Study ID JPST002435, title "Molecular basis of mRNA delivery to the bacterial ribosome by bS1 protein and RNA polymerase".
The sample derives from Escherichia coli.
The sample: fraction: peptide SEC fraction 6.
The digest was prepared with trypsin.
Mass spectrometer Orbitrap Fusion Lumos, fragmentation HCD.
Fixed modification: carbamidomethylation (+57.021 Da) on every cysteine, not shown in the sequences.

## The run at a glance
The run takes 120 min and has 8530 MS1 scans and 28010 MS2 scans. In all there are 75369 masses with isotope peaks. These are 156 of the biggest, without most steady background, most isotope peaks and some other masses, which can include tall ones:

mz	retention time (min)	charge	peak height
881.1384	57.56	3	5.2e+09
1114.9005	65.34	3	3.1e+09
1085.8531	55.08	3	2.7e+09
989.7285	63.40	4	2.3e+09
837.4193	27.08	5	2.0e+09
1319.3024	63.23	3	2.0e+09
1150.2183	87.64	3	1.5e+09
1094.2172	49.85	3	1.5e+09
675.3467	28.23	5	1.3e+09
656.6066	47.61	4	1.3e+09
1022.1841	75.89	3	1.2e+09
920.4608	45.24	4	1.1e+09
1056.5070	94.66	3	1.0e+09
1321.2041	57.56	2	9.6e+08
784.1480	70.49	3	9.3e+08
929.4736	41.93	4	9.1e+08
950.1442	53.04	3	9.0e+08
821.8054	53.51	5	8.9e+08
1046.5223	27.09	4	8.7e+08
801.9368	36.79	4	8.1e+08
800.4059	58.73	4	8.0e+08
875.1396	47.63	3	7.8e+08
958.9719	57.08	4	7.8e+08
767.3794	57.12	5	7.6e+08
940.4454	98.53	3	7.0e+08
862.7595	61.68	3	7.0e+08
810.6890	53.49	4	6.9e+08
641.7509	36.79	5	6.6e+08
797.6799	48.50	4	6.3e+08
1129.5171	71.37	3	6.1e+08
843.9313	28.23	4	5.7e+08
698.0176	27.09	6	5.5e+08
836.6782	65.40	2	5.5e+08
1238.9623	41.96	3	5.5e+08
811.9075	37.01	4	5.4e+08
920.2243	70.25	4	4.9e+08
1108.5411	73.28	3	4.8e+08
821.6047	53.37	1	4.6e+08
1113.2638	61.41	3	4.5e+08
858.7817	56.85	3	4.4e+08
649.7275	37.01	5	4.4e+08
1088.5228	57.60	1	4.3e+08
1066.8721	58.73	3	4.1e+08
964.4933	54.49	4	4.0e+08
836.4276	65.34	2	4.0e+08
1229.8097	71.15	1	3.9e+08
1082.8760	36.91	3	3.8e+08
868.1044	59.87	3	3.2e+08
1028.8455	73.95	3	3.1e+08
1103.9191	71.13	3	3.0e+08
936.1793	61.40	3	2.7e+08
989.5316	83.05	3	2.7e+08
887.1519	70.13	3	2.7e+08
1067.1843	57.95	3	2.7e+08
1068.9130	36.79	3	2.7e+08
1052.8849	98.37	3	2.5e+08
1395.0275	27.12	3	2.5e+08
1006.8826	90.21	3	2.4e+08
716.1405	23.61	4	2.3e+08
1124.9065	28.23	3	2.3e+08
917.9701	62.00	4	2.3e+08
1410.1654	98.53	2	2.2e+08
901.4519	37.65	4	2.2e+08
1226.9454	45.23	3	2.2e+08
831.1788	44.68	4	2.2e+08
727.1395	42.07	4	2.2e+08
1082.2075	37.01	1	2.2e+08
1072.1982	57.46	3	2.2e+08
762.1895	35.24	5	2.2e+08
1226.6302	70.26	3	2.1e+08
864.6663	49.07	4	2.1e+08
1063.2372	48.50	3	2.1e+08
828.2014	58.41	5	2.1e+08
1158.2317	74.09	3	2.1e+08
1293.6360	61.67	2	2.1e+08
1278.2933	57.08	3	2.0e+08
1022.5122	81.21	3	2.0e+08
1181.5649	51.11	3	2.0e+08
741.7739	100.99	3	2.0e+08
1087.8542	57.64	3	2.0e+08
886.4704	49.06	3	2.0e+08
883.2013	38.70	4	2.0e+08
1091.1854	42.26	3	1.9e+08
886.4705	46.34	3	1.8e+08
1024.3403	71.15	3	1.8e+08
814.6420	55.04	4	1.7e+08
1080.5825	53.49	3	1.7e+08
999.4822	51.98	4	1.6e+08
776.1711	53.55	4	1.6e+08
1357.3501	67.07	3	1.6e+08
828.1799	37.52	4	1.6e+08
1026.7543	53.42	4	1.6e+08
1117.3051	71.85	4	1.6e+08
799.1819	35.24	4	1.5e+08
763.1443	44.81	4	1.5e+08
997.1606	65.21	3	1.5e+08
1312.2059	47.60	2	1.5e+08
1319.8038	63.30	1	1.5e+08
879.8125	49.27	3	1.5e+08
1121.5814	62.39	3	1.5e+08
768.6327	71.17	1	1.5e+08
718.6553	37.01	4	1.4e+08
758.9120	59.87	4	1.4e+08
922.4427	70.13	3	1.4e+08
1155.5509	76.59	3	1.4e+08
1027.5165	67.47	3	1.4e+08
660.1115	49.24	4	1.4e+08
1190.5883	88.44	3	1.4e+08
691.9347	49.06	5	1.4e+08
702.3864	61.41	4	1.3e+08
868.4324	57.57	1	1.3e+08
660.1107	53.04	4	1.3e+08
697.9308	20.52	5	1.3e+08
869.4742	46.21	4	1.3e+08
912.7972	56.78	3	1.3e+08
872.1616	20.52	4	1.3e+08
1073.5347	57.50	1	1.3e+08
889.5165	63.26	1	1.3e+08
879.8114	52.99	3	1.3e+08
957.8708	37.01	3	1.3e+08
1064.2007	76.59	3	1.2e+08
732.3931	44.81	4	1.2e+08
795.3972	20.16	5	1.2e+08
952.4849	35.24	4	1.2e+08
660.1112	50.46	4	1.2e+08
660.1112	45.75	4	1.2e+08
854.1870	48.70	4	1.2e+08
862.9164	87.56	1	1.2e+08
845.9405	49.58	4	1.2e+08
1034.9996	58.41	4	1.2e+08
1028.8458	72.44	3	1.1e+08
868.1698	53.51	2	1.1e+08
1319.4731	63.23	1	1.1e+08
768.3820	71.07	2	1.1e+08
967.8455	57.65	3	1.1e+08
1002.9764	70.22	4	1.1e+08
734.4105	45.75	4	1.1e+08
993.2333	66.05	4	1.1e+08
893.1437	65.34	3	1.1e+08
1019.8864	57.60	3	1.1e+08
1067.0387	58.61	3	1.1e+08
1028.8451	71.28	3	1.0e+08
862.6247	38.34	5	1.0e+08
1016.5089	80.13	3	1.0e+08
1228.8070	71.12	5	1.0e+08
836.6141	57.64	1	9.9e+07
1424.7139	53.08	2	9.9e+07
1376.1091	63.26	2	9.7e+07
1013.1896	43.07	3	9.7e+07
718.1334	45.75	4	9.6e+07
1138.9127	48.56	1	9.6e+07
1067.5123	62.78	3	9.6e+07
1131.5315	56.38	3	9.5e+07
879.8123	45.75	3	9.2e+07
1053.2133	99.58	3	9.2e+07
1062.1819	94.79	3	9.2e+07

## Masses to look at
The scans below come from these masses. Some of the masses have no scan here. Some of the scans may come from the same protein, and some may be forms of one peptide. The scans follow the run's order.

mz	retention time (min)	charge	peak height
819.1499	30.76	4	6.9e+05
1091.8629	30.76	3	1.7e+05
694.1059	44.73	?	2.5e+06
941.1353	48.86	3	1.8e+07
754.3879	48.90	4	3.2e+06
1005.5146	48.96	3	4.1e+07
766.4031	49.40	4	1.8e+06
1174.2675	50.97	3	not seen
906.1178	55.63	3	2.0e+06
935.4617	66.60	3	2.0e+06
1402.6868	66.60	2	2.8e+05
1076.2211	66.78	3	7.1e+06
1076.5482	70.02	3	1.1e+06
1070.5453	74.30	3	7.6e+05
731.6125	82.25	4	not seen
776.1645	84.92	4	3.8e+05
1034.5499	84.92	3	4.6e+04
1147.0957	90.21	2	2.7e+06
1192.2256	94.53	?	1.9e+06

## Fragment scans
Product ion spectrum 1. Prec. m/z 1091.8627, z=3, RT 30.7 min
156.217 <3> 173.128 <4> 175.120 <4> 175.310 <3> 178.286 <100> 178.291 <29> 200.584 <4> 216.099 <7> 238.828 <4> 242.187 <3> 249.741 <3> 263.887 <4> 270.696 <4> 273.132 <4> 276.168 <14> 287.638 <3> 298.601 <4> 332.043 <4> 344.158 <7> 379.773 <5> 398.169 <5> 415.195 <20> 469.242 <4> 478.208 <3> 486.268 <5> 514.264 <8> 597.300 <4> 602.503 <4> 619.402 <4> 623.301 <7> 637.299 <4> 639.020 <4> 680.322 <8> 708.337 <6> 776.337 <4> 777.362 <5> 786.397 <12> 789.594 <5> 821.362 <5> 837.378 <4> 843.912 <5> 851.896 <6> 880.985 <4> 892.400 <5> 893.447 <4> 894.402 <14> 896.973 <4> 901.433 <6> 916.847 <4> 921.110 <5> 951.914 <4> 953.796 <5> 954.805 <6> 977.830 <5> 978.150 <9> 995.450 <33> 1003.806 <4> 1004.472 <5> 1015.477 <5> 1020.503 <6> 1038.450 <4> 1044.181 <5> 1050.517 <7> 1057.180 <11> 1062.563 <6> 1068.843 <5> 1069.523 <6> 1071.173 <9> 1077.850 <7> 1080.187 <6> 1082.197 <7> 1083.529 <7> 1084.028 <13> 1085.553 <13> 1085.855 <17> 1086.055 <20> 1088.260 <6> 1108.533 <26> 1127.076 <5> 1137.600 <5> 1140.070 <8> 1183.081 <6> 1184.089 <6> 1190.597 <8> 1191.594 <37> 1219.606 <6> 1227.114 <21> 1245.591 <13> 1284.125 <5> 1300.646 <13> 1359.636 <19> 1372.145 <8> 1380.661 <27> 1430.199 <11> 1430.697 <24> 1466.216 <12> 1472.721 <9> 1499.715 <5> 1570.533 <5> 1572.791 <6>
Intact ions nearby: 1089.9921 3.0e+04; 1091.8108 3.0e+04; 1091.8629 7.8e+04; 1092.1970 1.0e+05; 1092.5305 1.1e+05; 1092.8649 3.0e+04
Candidate: SGAQAVCFAPDKQQVDVINHLTGEAMTETR
Match confidence: 99%
From: Glyoxalase ElbB (elbB, P0ABU5)
Peaks accounted for: 175.120 y1, 216.099 b3, 276.168 y2, 344.158 b4, 398.169 b5-NH3, 415.195 b5, 469.242 PDKQ internal, 486.268 a6, 514.264 b6, 597.300 PDKQQ internal, 623.301 y11++, 637.299 y5, 680.322 y12++, 708.337 y6, 786.397 y14++, 821.362 b8, 837.378 y7, 843.912 y15++, 851.896 b16++, 892.400 b9, 893.447 y16++, 894.402 y8, 901.433 b17++, 995.450 y9, 1083.529 b20++, 1084.028 b20++ isotope, 1085.553 y19++, 1085.855 p-H2O+++, 1086.055 y19++ isotope, 1108.533 y10, 1140.070 b21++, 1183.081 y21-NH3++, 1190.597 b22++, 1191.594 y21++, 1227.114 y22++, 1245.591 y11, 1300.646 y23++, 1359.636 y12, 1372.145 y24-NH3++, 1380.661 y24++, 1430.199 y25++, 1430.697 y25++ isotope, 1472.721 y13, 1499.715 b28++

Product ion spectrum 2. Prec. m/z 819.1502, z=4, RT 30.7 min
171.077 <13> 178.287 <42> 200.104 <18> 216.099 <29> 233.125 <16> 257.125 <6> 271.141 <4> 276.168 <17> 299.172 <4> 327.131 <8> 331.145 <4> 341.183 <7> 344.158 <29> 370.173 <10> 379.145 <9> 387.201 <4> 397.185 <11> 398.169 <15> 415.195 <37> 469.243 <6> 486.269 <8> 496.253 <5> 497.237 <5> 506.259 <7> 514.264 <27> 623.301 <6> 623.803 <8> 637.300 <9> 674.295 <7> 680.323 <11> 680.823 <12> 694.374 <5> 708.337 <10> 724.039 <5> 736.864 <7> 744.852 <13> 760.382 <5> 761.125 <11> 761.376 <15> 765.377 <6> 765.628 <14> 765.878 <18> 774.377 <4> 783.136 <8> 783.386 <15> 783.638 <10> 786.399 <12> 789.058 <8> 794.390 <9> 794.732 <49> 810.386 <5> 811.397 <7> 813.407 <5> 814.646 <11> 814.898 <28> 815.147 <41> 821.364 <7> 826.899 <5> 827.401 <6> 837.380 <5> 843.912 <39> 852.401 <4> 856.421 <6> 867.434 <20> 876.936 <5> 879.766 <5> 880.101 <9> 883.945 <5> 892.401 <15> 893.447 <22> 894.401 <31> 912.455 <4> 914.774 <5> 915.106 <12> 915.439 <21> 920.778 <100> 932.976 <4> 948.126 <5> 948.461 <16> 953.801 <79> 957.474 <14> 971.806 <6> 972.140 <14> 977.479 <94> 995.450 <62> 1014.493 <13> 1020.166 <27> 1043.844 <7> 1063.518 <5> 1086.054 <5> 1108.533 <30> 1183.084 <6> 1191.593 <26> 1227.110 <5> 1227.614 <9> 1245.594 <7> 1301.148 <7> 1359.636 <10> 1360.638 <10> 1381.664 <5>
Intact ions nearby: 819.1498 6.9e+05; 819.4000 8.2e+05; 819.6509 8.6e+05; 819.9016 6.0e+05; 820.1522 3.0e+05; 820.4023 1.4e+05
The same neutral mass as scan 1, at another charge and at about the same time. Recurring here: that scan's y11++, y12, y12++, y14++, y15++, y16++, y21++ and y22++.
Candidate: SGAQAVCFAPDKQQVDVINHLTGEAMTETR
Match confidence: 99%
From: Glyoxalase ElbB (elbB, P0ABU5)
Peaks accounted for: 200.104 AQ internal, 216.099 b3, 257.125 QQ internal, 271.141 AQA internal, 276.168 y2, 299.172 QAV internal, 327.131 b4-NH3, 331.145 AVC internal, 341.183 PDK internal, 344.158 b4, 379.145 CFA internal, 387.201 y3-H2O, 397.185 b5-H2O, 398.169 b5-NH3, 415.195 b5, 469.243 PDKQ internal, 486.269 a6, 496.253 b6-H2O, 497.237 b6-NH3, 506.259 y4, 514.264 b6, 623.301 y11++, 623.803 y11++ isotope, 637.300 y5, 674.295 b7, 680.323 y12++, 680.823 b13++, 708.337 y6, 724.039 y19+++, 736.864 y13++, 744.852 b14++, 760.382 b21+++, 765.377 y27++++, 765.628 y27++++ isotope, 765.878 y27++++ 2nd isotope, 783.136 y28++++, 783.386 y28++++ isotope, 783.638 y28++++ 2nd isotope, 786.399 y14++, 794.390 b15++, 794.732 y21+++, 814.646 p-H2O++++, 814.898 p-NH3++++, 815.147 p-NH3++++ isotope, 821.364 b8, 837.380 y7, 843.912 y15++, 867.434 y23+++, 879.766 b25+++, 880.101 b25+++ isotope, 892.401 b9, 893.447 y16++, 894.401 y8, 920.778 y24+++, 953.801 y25+++, 957.474 y17++, 977.479 y26+++, 995.450 y9, 1020.166 y27+++, 1043.844 y28+++, 1108.533 y10, 1183.084 y21-NH3++, 1191.593 y21++, 1227.110 y22++, 1227.614 y22++ isotope, 1245.594 y11, 1359.636 y12, 1360.638 b13

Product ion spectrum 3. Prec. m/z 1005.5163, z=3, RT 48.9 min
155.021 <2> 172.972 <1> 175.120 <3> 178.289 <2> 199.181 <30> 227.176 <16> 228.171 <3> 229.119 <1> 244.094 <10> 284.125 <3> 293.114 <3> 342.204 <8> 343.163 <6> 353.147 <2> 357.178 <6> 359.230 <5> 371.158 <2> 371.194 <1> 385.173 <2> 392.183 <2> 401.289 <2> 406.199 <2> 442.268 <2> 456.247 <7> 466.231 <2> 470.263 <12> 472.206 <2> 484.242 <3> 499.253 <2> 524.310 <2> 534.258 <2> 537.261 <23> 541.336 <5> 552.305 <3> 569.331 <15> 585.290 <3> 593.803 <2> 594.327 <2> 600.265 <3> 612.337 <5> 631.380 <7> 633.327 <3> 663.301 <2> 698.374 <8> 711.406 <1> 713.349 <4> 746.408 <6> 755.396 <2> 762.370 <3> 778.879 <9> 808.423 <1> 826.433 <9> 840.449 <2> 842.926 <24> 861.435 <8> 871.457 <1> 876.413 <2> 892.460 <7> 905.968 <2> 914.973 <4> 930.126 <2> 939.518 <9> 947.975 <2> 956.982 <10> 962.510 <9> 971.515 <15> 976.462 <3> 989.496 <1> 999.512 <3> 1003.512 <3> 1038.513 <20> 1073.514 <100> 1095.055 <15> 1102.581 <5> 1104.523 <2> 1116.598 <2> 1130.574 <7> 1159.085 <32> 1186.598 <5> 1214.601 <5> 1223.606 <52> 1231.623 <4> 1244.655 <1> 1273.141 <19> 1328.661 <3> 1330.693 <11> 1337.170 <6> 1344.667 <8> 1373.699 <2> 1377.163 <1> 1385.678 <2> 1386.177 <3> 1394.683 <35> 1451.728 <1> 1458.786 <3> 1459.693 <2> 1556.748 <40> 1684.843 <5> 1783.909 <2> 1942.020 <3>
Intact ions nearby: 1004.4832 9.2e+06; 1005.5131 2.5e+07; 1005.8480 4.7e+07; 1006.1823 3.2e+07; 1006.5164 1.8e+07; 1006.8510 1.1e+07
Candidate: LIDQVEGALYEVKPDASIPDDDTELLR
Match confidence: 99%
From: Anti-adapter protein IraP (iraP, P0AAP0)
Peaks accounted for: 175.120 y1, 199.181 a2, 227.176 b2, 228.171 VK internal, 229.119 ID internal, 244.094 DQ internal, 284.125 PDA internal, 293.114 YE internal, 342.204 b3, 343.163 DQV internal, 357.178 IDQ internal, 371.158 PDAS internal, 371.194 EGAL internal, 392.183 YEV internal, 401.289 y3, 406.199 LYE internal, 442.268 a4, 456.247 IDQV internal, 470.263 b4, 472.206 DQVE internal, 484.242 PDASI internal, 537.261 y9++, 541.336 a5, 552.305 b5-NH3, 569.331 b5, 585.290 y10-NH3++, 593.803 y10++, 631.380 y5, 698.374 b6, 746.408 y6, 755.396 b7, 778.879 y14++, 808.423 b8-H2O, 826.433 b8, 842.926 y15++, 861.435 y7, 871.457 b16++, 892.460 y16++, 905.968 b17-H2O++, 914.973 b17++, 930.126 y25+++, 939.518 b9, 947.975 y17-H2O++, 956.982 y17++, 962.510 b18-H2O++, 971.515 b18++, 976.462 y8, 999.512 p-H2O+++, 1038.513 y18++, 1073.514 y9, 1095.055 y19++, 1102.581 b10, 1130.574 y20++, 1159.085 y21++, 1186.598 y10, 1214.601 b11-NH3, 1223.606 y22++, 1231.623 b11, 1273.141 y23++, 1328.661 y24-NH3++, 1330.693 b12, 1337.170 y24++, 1344.667 y12, 1385.678 y25-H2O++, 1386.177 y25-NH3++, 1394.683 y25++, 1458.786 b13, 1459.693 y13, 1556.748 y14, 1684.843 y15, 1783.909 y16, 1942.020 b18

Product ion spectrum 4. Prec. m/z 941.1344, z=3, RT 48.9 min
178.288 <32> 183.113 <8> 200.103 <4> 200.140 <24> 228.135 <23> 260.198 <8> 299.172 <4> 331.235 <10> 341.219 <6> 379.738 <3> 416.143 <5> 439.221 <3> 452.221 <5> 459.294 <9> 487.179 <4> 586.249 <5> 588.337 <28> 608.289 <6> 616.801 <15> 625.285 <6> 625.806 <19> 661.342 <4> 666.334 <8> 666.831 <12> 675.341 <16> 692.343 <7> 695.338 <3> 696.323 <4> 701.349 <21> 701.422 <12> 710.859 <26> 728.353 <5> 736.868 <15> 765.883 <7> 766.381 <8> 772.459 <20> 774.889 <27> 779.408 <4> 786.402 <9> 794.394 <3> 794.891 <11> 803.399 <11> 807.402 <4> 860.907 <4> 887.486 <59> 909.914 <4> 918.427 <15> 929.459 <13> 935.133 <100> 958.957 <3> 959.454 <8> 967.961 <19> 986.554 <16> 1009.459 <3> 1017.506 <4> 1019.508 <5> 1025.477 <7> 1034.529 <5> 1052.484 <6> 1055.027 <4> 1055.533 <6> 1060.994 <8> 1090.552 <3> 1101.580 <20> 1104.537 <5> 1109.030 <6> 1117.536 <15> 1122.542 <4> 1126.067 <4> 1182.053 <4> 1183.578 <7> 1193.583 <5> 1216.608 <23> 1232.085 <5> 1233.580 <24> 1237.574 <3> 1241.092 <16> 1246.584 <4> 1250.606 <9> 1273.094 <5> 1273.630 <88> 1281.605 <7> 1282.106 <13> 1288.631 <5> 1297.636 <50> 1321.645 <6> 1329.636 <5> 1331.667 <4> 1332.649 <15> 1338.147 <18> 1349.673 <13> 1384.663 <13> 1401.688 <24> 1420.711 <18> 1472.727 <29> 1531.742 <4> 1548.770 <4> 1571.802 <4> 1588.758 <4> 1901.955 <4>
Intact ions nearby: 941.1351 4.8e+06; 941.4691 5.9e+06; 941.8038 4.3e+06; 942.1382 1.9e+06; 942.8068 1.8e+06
Candidate: QVIDDAAAHLSEVAQGDDVDAIEQAIK
Match confidence: 99%
From: Chaperone protein HscA (hscA, P0A6Z2)
Peaks accounted for: 200.103 AQ internal, 200.140 a2, 228.135 b2, 260.198 y2, 299.172 VAQ internal, 331.235 y3, 341.219 b3, 416.143 QGDD internal, 439.221 b4-NH3, 452.221 b9-H2O++, 459.294 y4, 588.337 y5, 616.801 b12-H2O++, 625.285 b6-NH3, 625.806 b12++, 666.334 b13-H2O++, 666.831 b13-NH3++, 675.341 b13++, 692.343 y13-H2O++, 695.338 b7-H2O, 696.323 b7-NH3, 701.349 y13++, 701.422 y6, 710.859 b14++, 728.353 y14-NH3++, 736.868 y14++, 765.883 b15-H2O++, 766.381 b8-H2O, 772.459 y7, 774.889 b15++, 786.402 y15++, 794.394 b16-H2O++, 794.891 b16-NH3++, 803.399 b16++, 860.907 b17++, 887.486 y8, 909.914 b18-NH3++, 918.427 b18++, 935.133 p-H2O+++, 958.957 b19-H2O++, 959.454 b19-NH3++, 967.961 b19++, 986.554 y9, 1017.506 b10-NH3, 1019.508 y19++, 1025.477 b20++, 1034.529 b10, 1052.484 b21-NH3++, 1055.027 y20++, 1055.533 y20++ isotope, 1060.994 b21++, 1090.552 y21++, 1101.580 y10, 1104.537 b11-NH3, 1109.030 b22-NH3++, 1117.536 b22++, 1126.067 y22++, 1182.053 b23++, 1183.578 y23++, 1216.608 y11, 1232.085 y24-H2O++, 1233.580 b12-NH3, 1237.574 b24-NH3++, 1241.092 y24++, 1250.606 b12, 1273.094 b25-NH3++, 1273.630 y12, 1281.605 b25++, 1282.106 b25++ isotope, 1288.631 y25-H2O++, 1297.636 y25++, 1329.636 b26-NH3++, 1331.667 b13-H2O, 1332.649 b13-NH3, 1338.147 b26++, 1349.673 b13, 1384.663 y13-NH3, 1401.688 y13, 1420.711 b14, 1472.727 y14, 1531.742 b15-NH3, 1548.770 b15, 1571.802 y15, 1588.758 b16-NH3

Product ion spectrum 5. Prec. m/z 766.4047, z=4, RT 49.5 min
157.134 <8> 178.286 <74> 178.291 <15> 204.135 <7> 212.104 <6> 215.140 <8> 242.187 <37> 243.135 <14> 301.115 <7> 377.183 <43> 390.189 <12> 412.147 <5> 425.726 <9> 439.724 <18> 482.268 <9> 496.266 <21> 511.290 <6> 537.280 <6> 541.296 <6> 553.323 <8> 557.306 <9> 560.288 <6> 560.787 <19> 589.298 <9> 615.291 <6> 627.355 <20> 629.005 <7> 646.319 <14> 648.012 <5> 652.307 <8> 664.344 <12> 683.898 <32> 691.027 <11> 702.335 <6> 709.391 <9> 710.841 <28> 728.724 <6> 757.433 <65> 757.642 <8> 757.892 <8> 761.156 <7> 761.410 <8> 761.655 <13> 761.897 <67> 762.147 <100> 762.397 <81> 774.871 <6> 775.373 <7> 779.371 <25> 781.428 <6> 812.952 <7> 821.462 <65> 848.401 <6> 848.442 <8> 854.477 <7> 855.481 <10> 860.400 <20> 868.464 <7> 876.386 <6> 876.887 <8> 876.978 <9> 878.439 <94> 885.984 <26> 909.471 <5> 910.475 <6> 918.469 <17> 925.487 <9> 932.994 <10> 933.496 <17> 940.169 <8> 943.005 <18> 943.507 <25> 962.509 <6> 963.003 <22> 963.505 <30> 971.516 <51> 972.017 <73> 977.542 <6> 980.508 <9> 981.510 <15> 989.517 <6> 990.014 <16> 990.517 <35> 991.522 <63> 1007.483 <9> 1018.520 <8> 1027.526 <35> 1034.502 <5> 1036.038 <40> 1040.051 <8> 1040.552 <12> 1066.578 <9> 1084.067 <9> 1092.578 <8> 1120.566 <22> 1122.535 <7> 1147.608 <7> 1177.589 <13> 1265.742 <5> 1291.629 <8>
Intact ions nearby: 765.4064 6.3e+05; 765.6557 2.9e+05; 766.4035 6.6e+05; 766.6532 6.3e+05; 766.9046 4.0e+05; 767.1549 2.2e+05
Candidate: no confident match

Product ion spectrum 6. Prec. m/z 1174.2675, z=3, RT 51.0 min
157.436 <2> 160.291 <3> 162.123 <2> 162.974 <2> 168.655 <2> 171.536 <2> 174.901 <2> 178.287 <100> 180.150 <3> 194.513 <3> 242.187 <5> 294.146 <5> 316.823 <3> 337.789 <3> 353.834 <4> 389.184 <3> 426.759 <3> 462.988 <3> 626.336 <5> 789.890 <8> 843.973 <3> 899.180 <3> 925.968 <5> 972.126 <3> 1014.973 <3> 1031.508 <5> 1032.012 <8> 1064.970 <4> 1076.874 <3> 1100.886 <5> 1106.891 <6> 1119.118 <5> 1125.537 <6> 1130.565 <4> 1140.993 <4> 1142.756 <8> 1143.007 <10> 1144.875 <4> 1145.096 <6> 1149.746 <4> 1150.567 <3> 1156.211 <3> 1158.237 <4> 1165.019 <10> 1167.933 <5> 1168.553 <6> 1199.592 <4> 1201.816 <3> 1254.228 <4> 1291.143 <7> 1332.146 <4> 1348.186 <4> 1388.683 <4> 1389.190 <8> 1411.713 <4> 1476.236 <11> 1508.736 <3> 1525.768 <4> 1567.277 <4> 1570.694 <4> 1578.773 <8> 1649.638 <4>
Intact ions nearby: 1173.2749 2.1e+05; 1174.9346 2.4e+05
Candidate: LIDQVEGALYEVKPDASIPDDDTELLRDYVK isolated at M+1
Match confidence: 90%
From: Anti-adapter protein IraP (iraP, P0AAP0)
Peaks accounted for: 626.336 y10++, 789.890 y13++, 1031.508 y18++, 1032.012 y18++ isotope, 1145.096 y20++, 1167.933 p-H2O+++, 1291.143 y22++, 1411.713 y25++, 1476.236 y26++, 1525.768 y27++, 1578.773 y13

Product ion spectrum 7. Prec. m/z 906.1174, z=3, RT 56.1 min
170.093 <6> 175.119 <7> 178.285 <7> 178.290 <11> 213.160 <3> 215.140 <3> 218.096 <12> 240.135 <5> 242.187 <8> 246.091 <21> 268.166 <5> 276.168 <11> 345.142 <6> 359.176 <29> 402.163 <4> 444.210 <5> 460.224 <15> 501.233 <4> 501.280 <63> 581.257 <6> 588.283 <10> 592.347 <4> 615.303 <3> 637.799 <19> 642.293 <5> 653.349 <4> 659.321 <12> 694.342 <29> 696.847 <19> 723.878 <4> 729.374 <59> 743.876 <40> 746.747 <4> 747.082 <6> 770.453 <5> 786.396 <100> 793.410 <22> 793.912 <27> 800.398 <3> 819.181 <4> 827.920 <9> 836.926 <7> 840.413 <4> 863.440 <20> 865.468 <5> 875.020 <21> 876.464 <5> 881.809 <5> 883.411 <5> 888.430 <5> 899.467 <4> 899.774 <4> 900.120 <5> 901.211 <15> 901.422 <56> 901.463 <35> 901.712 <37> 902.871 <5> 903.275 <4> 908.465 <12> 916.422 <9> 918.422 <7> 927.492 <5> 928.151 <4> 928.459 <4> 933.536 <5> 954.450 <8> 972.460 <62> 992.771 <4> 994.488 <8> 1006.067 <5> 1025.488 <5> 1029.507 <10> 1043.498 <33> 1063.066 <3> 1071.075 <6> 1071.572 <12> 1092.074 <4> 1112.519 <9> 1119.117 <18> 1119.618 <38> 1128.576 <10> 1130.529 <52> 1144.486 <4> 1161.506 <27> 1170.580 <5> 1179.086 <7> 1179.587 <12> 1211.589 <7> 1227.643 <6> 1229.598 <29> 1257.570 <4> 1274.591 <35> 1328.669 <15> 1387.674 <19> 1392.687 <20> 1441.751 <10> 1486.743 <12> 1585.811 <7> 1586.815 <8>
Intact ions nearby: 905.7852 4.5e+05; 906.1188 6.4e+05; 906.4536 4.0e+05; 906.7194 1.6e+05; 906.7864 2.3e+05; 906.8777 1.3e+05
Candidate: unidentified

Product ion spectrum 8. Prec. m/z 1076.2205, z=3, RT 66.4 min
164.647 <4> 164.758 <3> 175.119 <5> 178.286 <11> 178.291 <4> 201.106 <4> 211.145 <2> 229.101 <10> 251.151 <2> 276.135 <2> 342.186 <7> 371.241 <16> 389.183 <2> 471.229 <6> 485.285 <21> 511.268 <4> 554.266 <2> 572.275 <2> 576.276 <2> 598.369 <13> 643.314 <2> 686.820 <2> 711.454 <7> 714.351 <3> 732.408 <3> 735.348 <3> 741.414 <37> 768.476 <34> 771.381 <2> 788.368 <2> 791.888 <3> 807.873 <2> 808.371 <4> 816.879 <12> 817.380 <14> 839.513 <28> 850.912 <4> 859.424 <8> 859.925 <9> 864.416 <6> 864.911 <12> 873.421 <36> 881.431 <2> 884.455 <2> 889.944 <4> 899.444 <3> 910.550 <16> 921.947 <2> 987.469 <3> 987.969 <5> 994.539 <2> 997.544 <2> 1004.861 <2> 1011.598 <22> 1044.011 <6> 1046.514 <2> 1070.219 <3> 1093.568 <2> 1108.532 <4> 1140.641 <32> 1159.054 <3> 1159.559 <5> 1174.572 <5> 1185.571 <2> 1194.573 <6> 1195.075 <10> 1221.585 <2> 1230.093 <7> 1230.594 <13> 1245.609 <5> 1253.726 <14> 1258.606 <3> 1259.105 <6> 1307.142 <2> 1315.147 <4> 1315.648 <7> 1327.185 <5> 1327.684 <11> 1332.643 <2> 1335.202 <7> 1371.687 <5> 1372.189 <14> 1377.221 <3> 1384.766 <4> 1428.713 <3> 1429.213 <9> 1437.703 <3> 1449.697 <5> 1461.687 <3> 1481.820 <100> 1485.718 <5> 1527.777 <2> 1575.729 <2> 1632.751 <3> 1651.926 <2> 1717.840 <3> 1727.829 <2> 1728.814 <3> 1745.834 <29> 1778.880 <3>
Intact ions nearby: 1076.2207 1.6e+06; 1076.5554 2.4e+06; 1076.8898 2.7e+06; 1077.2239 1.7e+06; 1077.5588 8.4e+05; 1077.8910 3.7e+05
Candidate: YPHLPYQFQASENGLPMIETAAGLLNPVR
Match confidence: 95%
From: Chaperone protein HscA (hscA, P0A6Z2)
Peaks accounted for: 175.119 y1, 201.106 PM-CO internal, 211.145 LP internal, 229.101 PM internal, 251.151 HL internal, 276.135 QF internal, 342.186 LPM internal, 371.241 y3, 389.183 PYQ internal, 471.229 PMIE internal, 485.285 y4, 511.268 b4, 572.275 PMIET internal, 598.369 y5, 643.314 PMIETA internal, 711.454 y6, 732.408 y14-H2O++, 735.348 PYQFQA internal, 741.414 y14++, 768.476 y7, 771.381 b6, 788.368 b13++, 807.873 b14-H2O++, 808.371 b14-NH3++, 816.879 b14++, 817.380 b14++ isotope, 839.513 y8, 864.416 b15-H2O++, 864.911 b15-NH3++, 873.421 b15++, 881.431 b7-H2O, 899.444 b7, 910.550 y9, 921.947 b16++, 987.469 b17++, 987.969 b17++ isotope, 1011.598 y10, 1044.011 b18++, 1046.514 b8, 1070.219 p-H2O+++, 1108.532 b19++, 1140.641 y11, 1159.054 b20++, 1159.559 b20++ isotope, 1174.572 b9, 1185.571 b21-H2O++, 1194.573 b21++, 1195.075 b21++ isotope, 1221.585 b22-NH3++, 1230.093 b22++, 1230.594 b22++ isotope, 1245.609 b10, 1253.726 y12, 1258.606 b23++, 1259.105 b23++ isotope, 1315.147 b24++, 1315.648 b24++ isotope, 1332.643 b11, 1371.687 b25++, 1372.189 b25++ isotope, 1384.766 y13, 1428.713 b26++, 1429.213 b26++ isotope, 1461.687 b12, 1481.820 y14, 1575.729 b13, 1632.751 b14, 1651.926 y16, 1717.840 a15, 1727.829 b15-H2O, 1728.814 b15-NH3, 1745.834 b15

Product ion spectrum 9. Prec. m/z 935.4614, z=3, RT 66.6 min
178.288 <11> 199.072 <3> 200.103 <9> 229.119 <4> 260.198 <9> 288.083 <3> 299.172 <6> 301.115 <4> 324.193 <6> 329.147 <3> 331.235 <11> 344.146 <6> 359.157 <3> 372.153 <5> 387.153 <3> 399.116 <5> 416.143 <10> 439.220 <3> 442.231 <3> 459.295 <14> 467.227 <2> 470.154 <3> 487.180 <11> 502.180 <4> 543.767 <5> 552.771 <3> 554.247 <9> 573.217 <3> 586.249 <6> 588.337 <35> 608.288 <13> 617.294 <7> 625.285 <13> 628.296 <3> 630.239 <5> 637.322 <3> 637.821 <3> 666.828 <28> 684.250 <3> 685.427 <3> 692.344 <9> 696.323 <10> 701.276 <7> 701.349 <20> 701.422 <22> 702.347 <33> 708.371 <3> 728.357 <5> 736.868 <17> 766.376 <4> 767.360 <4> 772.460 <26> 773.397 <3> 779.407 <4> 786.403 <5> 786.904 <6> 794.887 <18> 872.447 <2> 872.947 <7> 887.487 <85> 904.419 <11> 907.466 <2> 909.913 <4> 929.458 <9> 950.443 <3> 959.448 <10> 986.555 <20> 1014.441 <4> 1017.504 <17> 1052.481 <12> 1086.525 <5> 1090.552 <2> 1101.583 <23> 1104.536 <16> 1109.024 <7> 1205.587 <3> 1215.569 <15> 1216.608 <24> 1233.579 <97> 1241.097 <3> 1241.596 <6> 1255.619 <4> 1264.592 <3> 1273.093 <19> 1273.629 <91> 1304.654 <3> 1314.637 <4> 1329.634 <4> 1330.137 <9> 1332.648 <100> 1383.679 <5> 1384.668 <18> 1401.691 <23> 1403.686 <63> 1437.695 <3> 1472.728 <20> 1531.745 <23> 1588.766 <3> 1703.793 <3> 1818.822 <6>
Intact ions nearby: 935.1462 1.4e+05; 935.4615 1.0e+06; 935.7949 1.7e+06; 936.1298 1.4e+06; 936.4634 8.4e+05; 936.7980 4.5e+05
Against scan 4, this peptide measures about 17.02 Da lighter. Recurring here: scan 4's y12, y13, y13++, y14, y14++, y15++, y21++ and y24++. Shifted by that mass, divided by the ion's charge: scan 4's b3 to 324.193, b10 to 1017.504, b12 to 1233.579, b12++ to 617.294, b13 to 1332.648.
Candidate: [Gln->pyro-Glu]-QVIDDAAAHLSEVAQGDDVDAIEQAIK
Match confidence: 99%
From: Chaperone protein HscA (hscA, P0A6Z2)
Peaks accounted for: 200.103 AQ internal, 229.119 ID internal, 260.198 y2, 288.083 GDD internal, 299.172 VAQ internal, 301.115 QGD internal, 324.193 b3, 329.147 EQA internal, 331.235 y3, 344.146 IDD internal, 372.153 AQGD internal, 387.153 GDDV internal, 416.143 QGDD internal, 439.220 b4, 442.231 AIEQ internal, 459.295 y4, 467.227 HLSE internal, 543.767 b11-H2O++, 552.771 b11++, 554.247 b5, 588.337 y5, 608.288 b12-H2O++, 617.294 b12++, 625.285 b6, 637.322 y12++, 637.821 y12++ isotope, 666.828 b13++, 692.344 y13-H2O++, 696.323 b7, 701.349 y13++, 701.422 y6, 702.347 b14++, 728.357 y14-NH3++, 736.868 y14++, 766.376 b15++, 767.360 b8, 772.460 y7, 786.403 y15++, 786.904 y15++ isotope, 794.887 b16++, 887.487 y8, 904.419 b9, 909.913 b18++, 929.458 p-H2O+++, 950.443 b19-H2O++, 959.448 b19++, 986.555 y9, 1017.504 b10, 1052.481 b21++, 1086.525 b11-H2O, 1090.552 y21++, 1101.583 y10, 1104.536 b11, 1109.024 b22++, 1205.587 a12, 1215.569 b12-H2O, 1216.608 y11, 1233.579 b12, 1241.097 y24++, 1241.596 y24++ isotope, 1255.619 y12-H2O, 1273.093 b25++, 1273.629 y12, 1304.654 a13, 1314.637 b13-H2O, 1329.634 b26++, 1330.137 b26++ isotope, 1332.648 b13, 1383.679 y13-H2O, 1384.668 y13-NH3, 1401.691 y13, 1403.686 b14, 1472.728 y14, 1531.745 b15, 1588.766 b16, 1703.793 b17, 1818.822 b18

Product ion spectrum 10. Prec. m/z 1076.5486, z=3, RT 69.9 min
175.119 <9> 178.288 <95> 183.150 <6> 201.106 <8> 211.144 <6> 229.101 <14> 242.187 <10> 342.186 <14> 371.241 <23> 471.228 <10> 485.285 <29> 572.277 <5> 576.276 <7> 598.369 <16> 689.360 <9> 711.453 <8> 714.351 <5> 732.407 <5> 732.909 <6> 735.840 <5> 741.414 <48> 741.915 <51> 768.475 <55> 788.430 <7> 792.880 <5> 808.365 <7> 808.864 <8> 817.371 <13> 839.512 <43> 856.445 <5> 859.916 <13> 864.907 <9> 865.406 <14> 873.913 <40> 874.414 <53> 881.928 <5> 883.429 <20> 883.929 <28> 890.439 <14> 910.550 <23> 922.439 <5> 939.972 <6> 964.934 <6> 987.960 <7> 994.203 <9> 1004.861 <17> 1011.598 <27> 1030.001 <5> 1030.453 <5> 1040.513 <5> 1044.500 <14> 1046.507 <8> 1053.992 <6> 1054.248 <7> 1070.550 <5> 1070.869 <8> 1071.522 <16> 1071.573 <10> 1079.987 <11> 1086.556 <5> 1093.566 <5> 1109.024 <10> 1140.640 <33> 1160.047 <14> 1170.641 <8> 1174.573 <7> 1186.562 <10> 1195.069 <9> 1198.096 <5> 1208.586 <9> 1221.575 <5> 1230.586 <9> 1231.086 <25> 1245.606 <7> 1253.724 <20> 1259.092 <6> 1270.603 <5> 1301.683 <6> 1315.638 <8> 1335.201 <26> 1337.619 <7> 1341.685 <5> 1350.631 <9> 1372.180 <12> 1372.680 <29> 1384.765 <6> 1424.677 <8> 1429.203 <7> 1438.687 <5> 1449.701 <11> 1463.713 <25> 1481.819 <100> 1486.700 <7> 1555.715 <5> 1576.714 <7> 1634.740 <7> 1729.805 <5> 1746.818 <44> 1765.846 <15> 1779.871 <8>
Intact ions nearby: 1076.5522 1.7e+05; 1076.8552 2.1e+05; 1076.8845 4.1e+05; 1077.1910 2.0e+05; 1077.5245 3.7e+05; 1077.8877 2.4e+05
Relative to scan 8, the neutral mass is about 0.98 Da heavier. The peaks in common include that scan's y8, y9, y10, y11, y12, y13, y14 and y14++. Shifted by that mass, divided by the ion's charge: scan 8's b13 to 1576.714, b14++ to 817.371, b15 to 1746.818, b15++ to 873.913, b16++ to 922.439.
Candidate: YPHLPYQFQASEN[Deamidated]GLPMIETAAGLLNPVR
Match confidence: 90%
Close rivals: PYHLPYQFQASEN[Deamidated]GLPMIETAAGLLNPVR [5%]
The peaks leave doubt about the order of one residue pair.
From: Chaperone protein HscA (hscA, P0A6Z2)
Peaks accounted for (top candidate): 175.119 y1, 183.150 LP-CO internal, 201.106 PM-CO internal, 211.144 LP internal, 229.101 PM internal, 342.186 LPM internal, 371.241 y3, 471.228 PMIE internal, 485.285 y4, 572.277 PMIET internal, 598.369 y5, 711.453 y6, 732.407 y14-H2O++, 732.909 y14-H2O++ isotope, 741.414 y14++, 741.915 y14++ isotope, 768.475 y7, 808.365 b14-H2O++, 808.864 b14-NH3++, 817.371 b14++, 839.512 y8, 864.907 b15-H2O++, 865.406 b15-NH3++, 873.913 b15++, 874.414 b15++ isotope, 910.550 y9, 922.439 b16++, 987.960 b17++, 1011.598 y10, 1044.500 b18++, 1046.507 b8, 1070.550 p-H2O+++, 1070.869 p-NH3+++, 1109.024 b19++, 1140.640 y11, 1174.573 b9, 1186.562 b21-NH3++, 1195.069 b21++, 1221.575 b22-H2O++, 1230.586 b22++, 1231.086 b22++ isotope, 1245.606 b10, 1253.724 y12, 1259.092 b23++, 1315.638 b24++, 1372.180 b25++, 1372.680 b25++ isotope, 1384.765 y13, 1429.203 b26++, 1481.819 y14, 1576.714 b13, 1729.805 b15-NH3, 1746.818 b15

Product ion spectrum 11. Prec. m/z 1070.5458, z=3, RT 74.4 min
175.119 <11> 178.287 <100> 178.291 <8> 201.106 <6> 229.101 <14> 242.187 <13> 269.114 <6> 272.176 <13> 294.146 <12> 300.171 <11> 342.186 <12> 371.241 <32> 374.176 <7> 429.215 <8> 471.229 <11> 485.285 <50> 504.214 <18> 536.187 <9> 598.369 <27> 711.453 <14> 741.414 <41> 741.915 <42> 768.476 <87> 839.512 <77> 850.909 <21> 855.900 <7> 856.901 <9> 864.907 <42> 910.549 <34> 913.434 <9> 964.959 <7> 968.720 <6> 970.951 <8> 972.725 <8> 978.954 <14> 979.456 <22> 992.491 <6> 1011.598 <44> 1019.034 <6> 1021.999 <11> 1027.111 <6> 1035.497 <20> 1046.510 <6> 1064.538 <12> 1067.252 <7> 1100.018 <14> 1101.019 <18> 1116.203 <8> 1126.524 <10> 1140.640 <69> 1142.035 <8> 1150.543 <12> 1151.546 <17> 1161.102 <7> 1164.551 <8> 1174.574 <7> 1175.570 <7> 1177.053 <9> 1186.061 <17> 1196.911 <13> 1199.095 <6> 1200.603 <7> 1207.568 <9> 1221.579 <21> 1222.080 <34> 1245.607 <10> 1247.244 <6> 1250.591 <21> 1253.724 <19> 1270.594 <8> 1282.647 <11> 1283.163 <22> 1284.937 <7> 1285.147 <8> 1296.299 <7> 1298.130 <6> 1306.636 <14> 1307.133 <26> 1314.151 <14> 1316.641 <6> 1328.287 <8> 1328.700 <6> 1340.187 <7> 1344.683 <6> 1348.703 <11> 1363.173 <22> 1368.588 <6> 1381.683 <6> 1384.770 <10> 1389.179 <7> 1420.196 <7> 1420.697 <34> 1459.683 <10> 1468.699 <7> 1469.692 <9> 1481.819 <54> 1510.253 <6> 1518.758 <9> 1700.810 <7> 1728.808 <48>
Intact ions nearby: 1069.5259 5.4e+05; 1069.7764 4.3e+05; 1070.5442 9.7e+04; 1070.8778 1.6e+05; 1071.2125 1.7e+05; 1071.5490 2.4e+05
Against scan 8, this peptide measures about 17.02 Da lighter. Shared peaks include scan 8's y8, y9, y10, y11, y12, y13, y14 and y14++. Shifted by that mass, divided by the ion's charge: scan 8's b15 to 1728.808, b15++ to 864.907, b16++ to 913.434, b17++ to 978.954, b18++ to 1035.497.
Candidate: YPHLPYQFQASEN[Ammonia-loss]GLPMIETAAGLLNPVR
Match confidence: 65%
Close rivals: PYHLPYQFQASEN[Ammonia-loss]GLPMIETAAGLLNPVR [5%]
The peaks leave doubt about the order of one residue pair.
From: Chaperone protein HscA (hscA, P0A6Z2), if the peptide is right
Peaks accounted for (top candidate): 175.119 y1, 201.106 PM-CO internal, 229.101 PM internal, 342.186 LPM internal, 371.241 y3, 374.176 MIE internal, 471.229 PMIE internal, 485.285 y4, 598.369 y5, 711.453 y6, 741.414 y14++, 741.915 y14++ isotope, 768.476 y7, 839.512 y8, 855.900 b15-H2O++, 864.907 b15++, 910.549 y9, 913.434 b16++, 978.954 b17++, 979.456 b17++ isotope, 1011.598 y10, 1035.497 b18++, 1046.510 b8, 1064.538 p-H2O+++, 1100.018 b19++, 1140.640 y11, 1142.035 b20-NH3++, 1150.543 b20++, 1174.574 b9, 1175.570 b9 isotope, 1177.053 b21-H2O++, 1186.061 b21++, 1221.579 b22++, 1222.080 b22++ isotope, 1245.607 b10, 1253.724 y12, 1298.130 b24-NH3++, 1306.636 b24++, 1307.133 b24++ isotope, 1363.173 b25++, 1384.770 y13, 1420.196 b26++, 1481.819 y14, 1700.810 a15, 1728.808 b15

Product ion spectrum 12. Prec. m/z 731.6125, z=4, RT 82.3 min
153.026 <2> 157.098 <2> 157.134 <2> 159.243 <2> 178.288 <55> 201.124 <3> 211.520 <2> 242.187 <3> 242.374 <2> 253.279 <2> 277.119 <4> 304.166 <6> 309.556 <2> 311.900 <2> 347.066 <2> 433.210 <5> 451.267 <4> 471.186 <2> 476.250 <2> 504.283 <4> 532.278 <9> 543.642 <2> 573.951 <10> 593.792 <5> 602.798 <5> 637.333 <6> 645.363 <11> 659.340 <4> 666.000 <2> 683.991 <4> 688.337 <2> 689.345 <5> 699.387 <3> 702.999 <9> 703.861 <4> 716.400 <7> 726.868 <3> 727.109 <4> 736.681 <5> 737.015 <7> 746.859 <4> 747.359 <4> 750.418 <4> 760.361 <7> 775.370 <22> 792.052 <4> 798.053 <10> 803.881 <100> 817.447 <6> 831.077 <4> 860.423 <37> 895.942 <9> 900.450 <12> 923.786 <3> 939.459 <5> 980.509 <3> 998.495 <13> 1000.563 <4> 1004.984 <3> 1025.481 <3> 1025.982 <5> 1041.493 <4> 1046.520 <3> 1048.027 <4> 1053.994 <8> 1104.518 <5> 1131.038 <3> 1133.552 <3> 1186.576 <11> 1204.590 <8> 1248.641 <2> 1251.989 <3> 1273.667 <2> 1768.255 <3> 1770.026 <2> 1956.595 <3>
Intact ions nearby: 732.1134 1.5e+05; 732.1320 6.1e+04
Candidate: GVFEVLATGGDSALGGDDFDHLLADYIR
Match confidence: 99%
From: Chaperone protein HscA (hscA, P0A6Z2)
Peaks accounted for: 157.098 b2, 277.119 FE internal, 304.166 b3, 433.210 b4, 451.267 y3, 504.283 a5, 532.278 b5, 573.951 y15+++, 637.333 y5, 645.363 b6, 683.991 y19+++, 689.345 y11++, 702.999 y20+++, 716.400 b7, 727.109 p-H2O++++, 736.681 y21+++, 737.015 y21+++ isotope, 746.859 y12++, 747.359 y12++ isotope, 750.418 y6, 760.361 y22+++, 775.370 y13++, 798.053 y23+++, 803.881 y14++, 817.447 b8, 831.077 y24+++, 860.423 y15++, 895.942 y16++, 939.459 y17++, 1000.563 y8, 1025.481 y19++, 1025.982 y19++ isotope, 1046.520 b11, 1053.994 y20++, 1104.518 y21++, 1131.038 y22-H2O++, 1133.552 b12, 1186.576 b13-H2O, 1204.590 b13

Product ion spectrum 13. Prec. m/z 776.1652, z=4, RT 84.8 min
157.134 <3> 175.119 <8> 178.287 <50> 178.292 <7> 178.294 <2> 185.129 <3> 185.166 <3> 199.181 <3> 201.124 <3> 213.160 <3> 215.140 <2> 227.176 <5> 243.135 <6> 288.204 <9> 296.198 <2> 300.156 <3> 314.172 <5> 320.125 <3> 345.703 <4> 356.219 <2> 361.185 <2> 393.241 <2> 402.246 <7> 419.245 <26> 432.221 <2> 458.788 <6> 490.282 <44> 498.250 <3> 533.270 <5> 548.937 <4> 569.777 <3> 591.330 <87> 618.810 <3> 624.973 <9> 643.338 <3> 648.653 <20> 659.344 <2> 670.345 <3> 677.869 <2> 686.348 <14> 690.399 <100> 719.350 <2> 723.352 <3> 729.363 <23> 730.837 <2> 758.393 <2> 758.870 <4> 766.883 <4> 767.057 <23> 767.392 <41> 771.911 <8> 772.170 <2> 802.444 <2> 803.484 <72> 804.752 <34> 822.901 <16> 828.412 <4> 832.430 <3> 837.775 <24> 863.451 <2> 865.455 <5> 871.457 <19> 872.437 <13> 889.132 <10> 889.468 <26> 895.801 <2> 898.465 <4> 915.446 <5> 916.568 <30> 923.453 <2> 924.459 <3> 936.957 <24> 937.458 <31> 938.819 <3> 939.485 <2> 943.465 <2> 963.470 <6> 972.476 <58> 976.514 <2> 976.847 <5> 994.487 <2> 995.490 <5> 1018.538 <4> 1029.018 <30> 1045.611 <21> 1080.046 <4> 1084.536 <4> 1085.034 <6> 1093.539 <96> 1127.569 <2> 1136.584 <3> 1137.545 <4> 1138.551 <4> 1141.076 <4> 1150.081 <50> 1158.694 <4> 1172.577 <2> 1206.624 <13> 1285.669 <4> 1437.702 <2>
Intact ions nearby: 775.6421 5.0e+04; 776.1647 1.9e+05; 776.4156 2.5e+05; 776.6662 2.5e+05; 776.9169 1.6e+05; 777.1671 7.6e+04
Candidate: LAQKEEESKELCAQVEALEIIVTAMLR
Match confidence: 99%
From: Anti-adapter protein IraP (iraP, P0AAP0)
Peaks accounted for: 157.134 a2, 175.119 y1, 185.129 b2, 185.166 IV-CO internal, 199.181 II-CO internal, 201.124 VT internal, 213.160 IV internal, 215.140 EL-CO internal, 227.176 II internal, 243.135 EL internal, 288.204 y2, 300.156 VEA internal, 314.172 EAL internal, 345.703 y6++, 356.219 LEI internal, 393.241 y7-H2O++, 402.246 y7++, 419.245 y3, 458.788 y8++, 490.282 y4, 548.937 b14+++, 591.330 y5, 624.973 b16+++, 643.338 b11++, 648.653 b17+++, 686.348 b18+++, 690.399 y6, 723.352 b12++, 729.363 b19+++, 758.870 b13++, 767.057 b20+++, 767.392 b20+++ isotope, 771.911 p-NH3++++, 803.484 y7, 804.752 b21+++, 822.901 b14++, 828.412 b7, 837.775 b22+++, 871.457 b23+++, 872.437 b15++, 915.446 b8, 916.568 y8, 936.957 b16++, 937.458 b16++ isotope, 938.819 b25+++, 963.470 b17-H2O++, 972.476 b17++, 976.514 b26+++, 976.847 b26+++ isotope, 1029.018 b18++, 1045.611 y9, 1084.536 b19-H2O++, 1085.034 b19-NH3++, 1093.539 b19++, 1141.076 b20-H2O++, 1150.081 b20++, 1158.694 y10, 1172.577 b10, 1206.624 b21++, 1285.669 b11

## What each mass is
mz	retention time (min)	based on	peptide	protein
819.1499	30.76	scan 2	SGAQAVCFAPDKQQVDVINHLTGEAMTETR	elbB
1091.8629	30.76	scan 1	SGAQAVCFAPDKQQVDVINHLTGEAMTETR	elbB
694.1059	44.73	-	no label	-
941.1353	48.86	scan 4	QVIDDAAAHLSEVAQGDDVDAIEQAIK	hscA
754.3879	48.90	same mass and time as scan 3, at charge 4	LIDQVEGALYEVKPDASIPDDDTELLR	iraP
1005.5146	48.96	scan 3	LIDQVEGALYEVKPDASIPDDDTELLR	iraP
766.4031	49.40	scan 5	no label	-
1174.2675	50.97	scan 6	LIDQVEGALYEVKPDASIPDDDTELLRDYVK isolated at M+1	iraP
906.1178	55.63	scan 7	no label	-
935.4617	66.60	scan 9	[Gln->pyro-Glu]-QVIDDAAAHLSEVAQGDDVDAIEQAIK	hscA
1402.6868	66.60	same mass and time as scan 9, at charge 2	[Gln->pyro-Glu]-QVIDDAAAHLSEVAQGDDVDAIEQAIK	hscA
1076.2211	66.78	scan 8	YPHLPYQFQASENGLPMIETAAGLLNPVR	hscA
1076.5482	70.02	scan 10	YPHLPYQFQASEN[Deamidated]GLPMIETAAGLLNPVR	hscA
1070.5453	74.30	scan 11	YPHLPYQFQASEN[Ammonia-loss]GLPMIETAAGLLNPVR (uncertain)	hscA, if the peptide is right
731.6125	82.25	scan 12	GVFEVLATGGDSALGGDDFDHLLADYIR	hscA
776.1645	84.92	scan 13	LAQKEEESKELCAQVEALEIIVTAMLR	iraP
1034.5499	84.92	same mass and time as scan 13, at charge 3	LAQKEEESKELCAQVEALEIIVTAMLR	iraP
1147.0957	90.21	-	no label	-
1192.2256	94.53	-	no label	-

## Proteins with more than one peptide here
- Scans 3, 6 and 13: 3 peptides of Anti-adapter protein IraP (iraP, P0AAP0). These scans cover residues 12-38 and 48-78 of its 86 residues.
- Scans 4, 8, 9, 10 and 12: 3 peptides of Chaperone protein HscA (hscA, P0A6Z2). These scans cover residues 100-128, 223-250 and 560-586 of its 616 residues. Scan 11 may belong here too.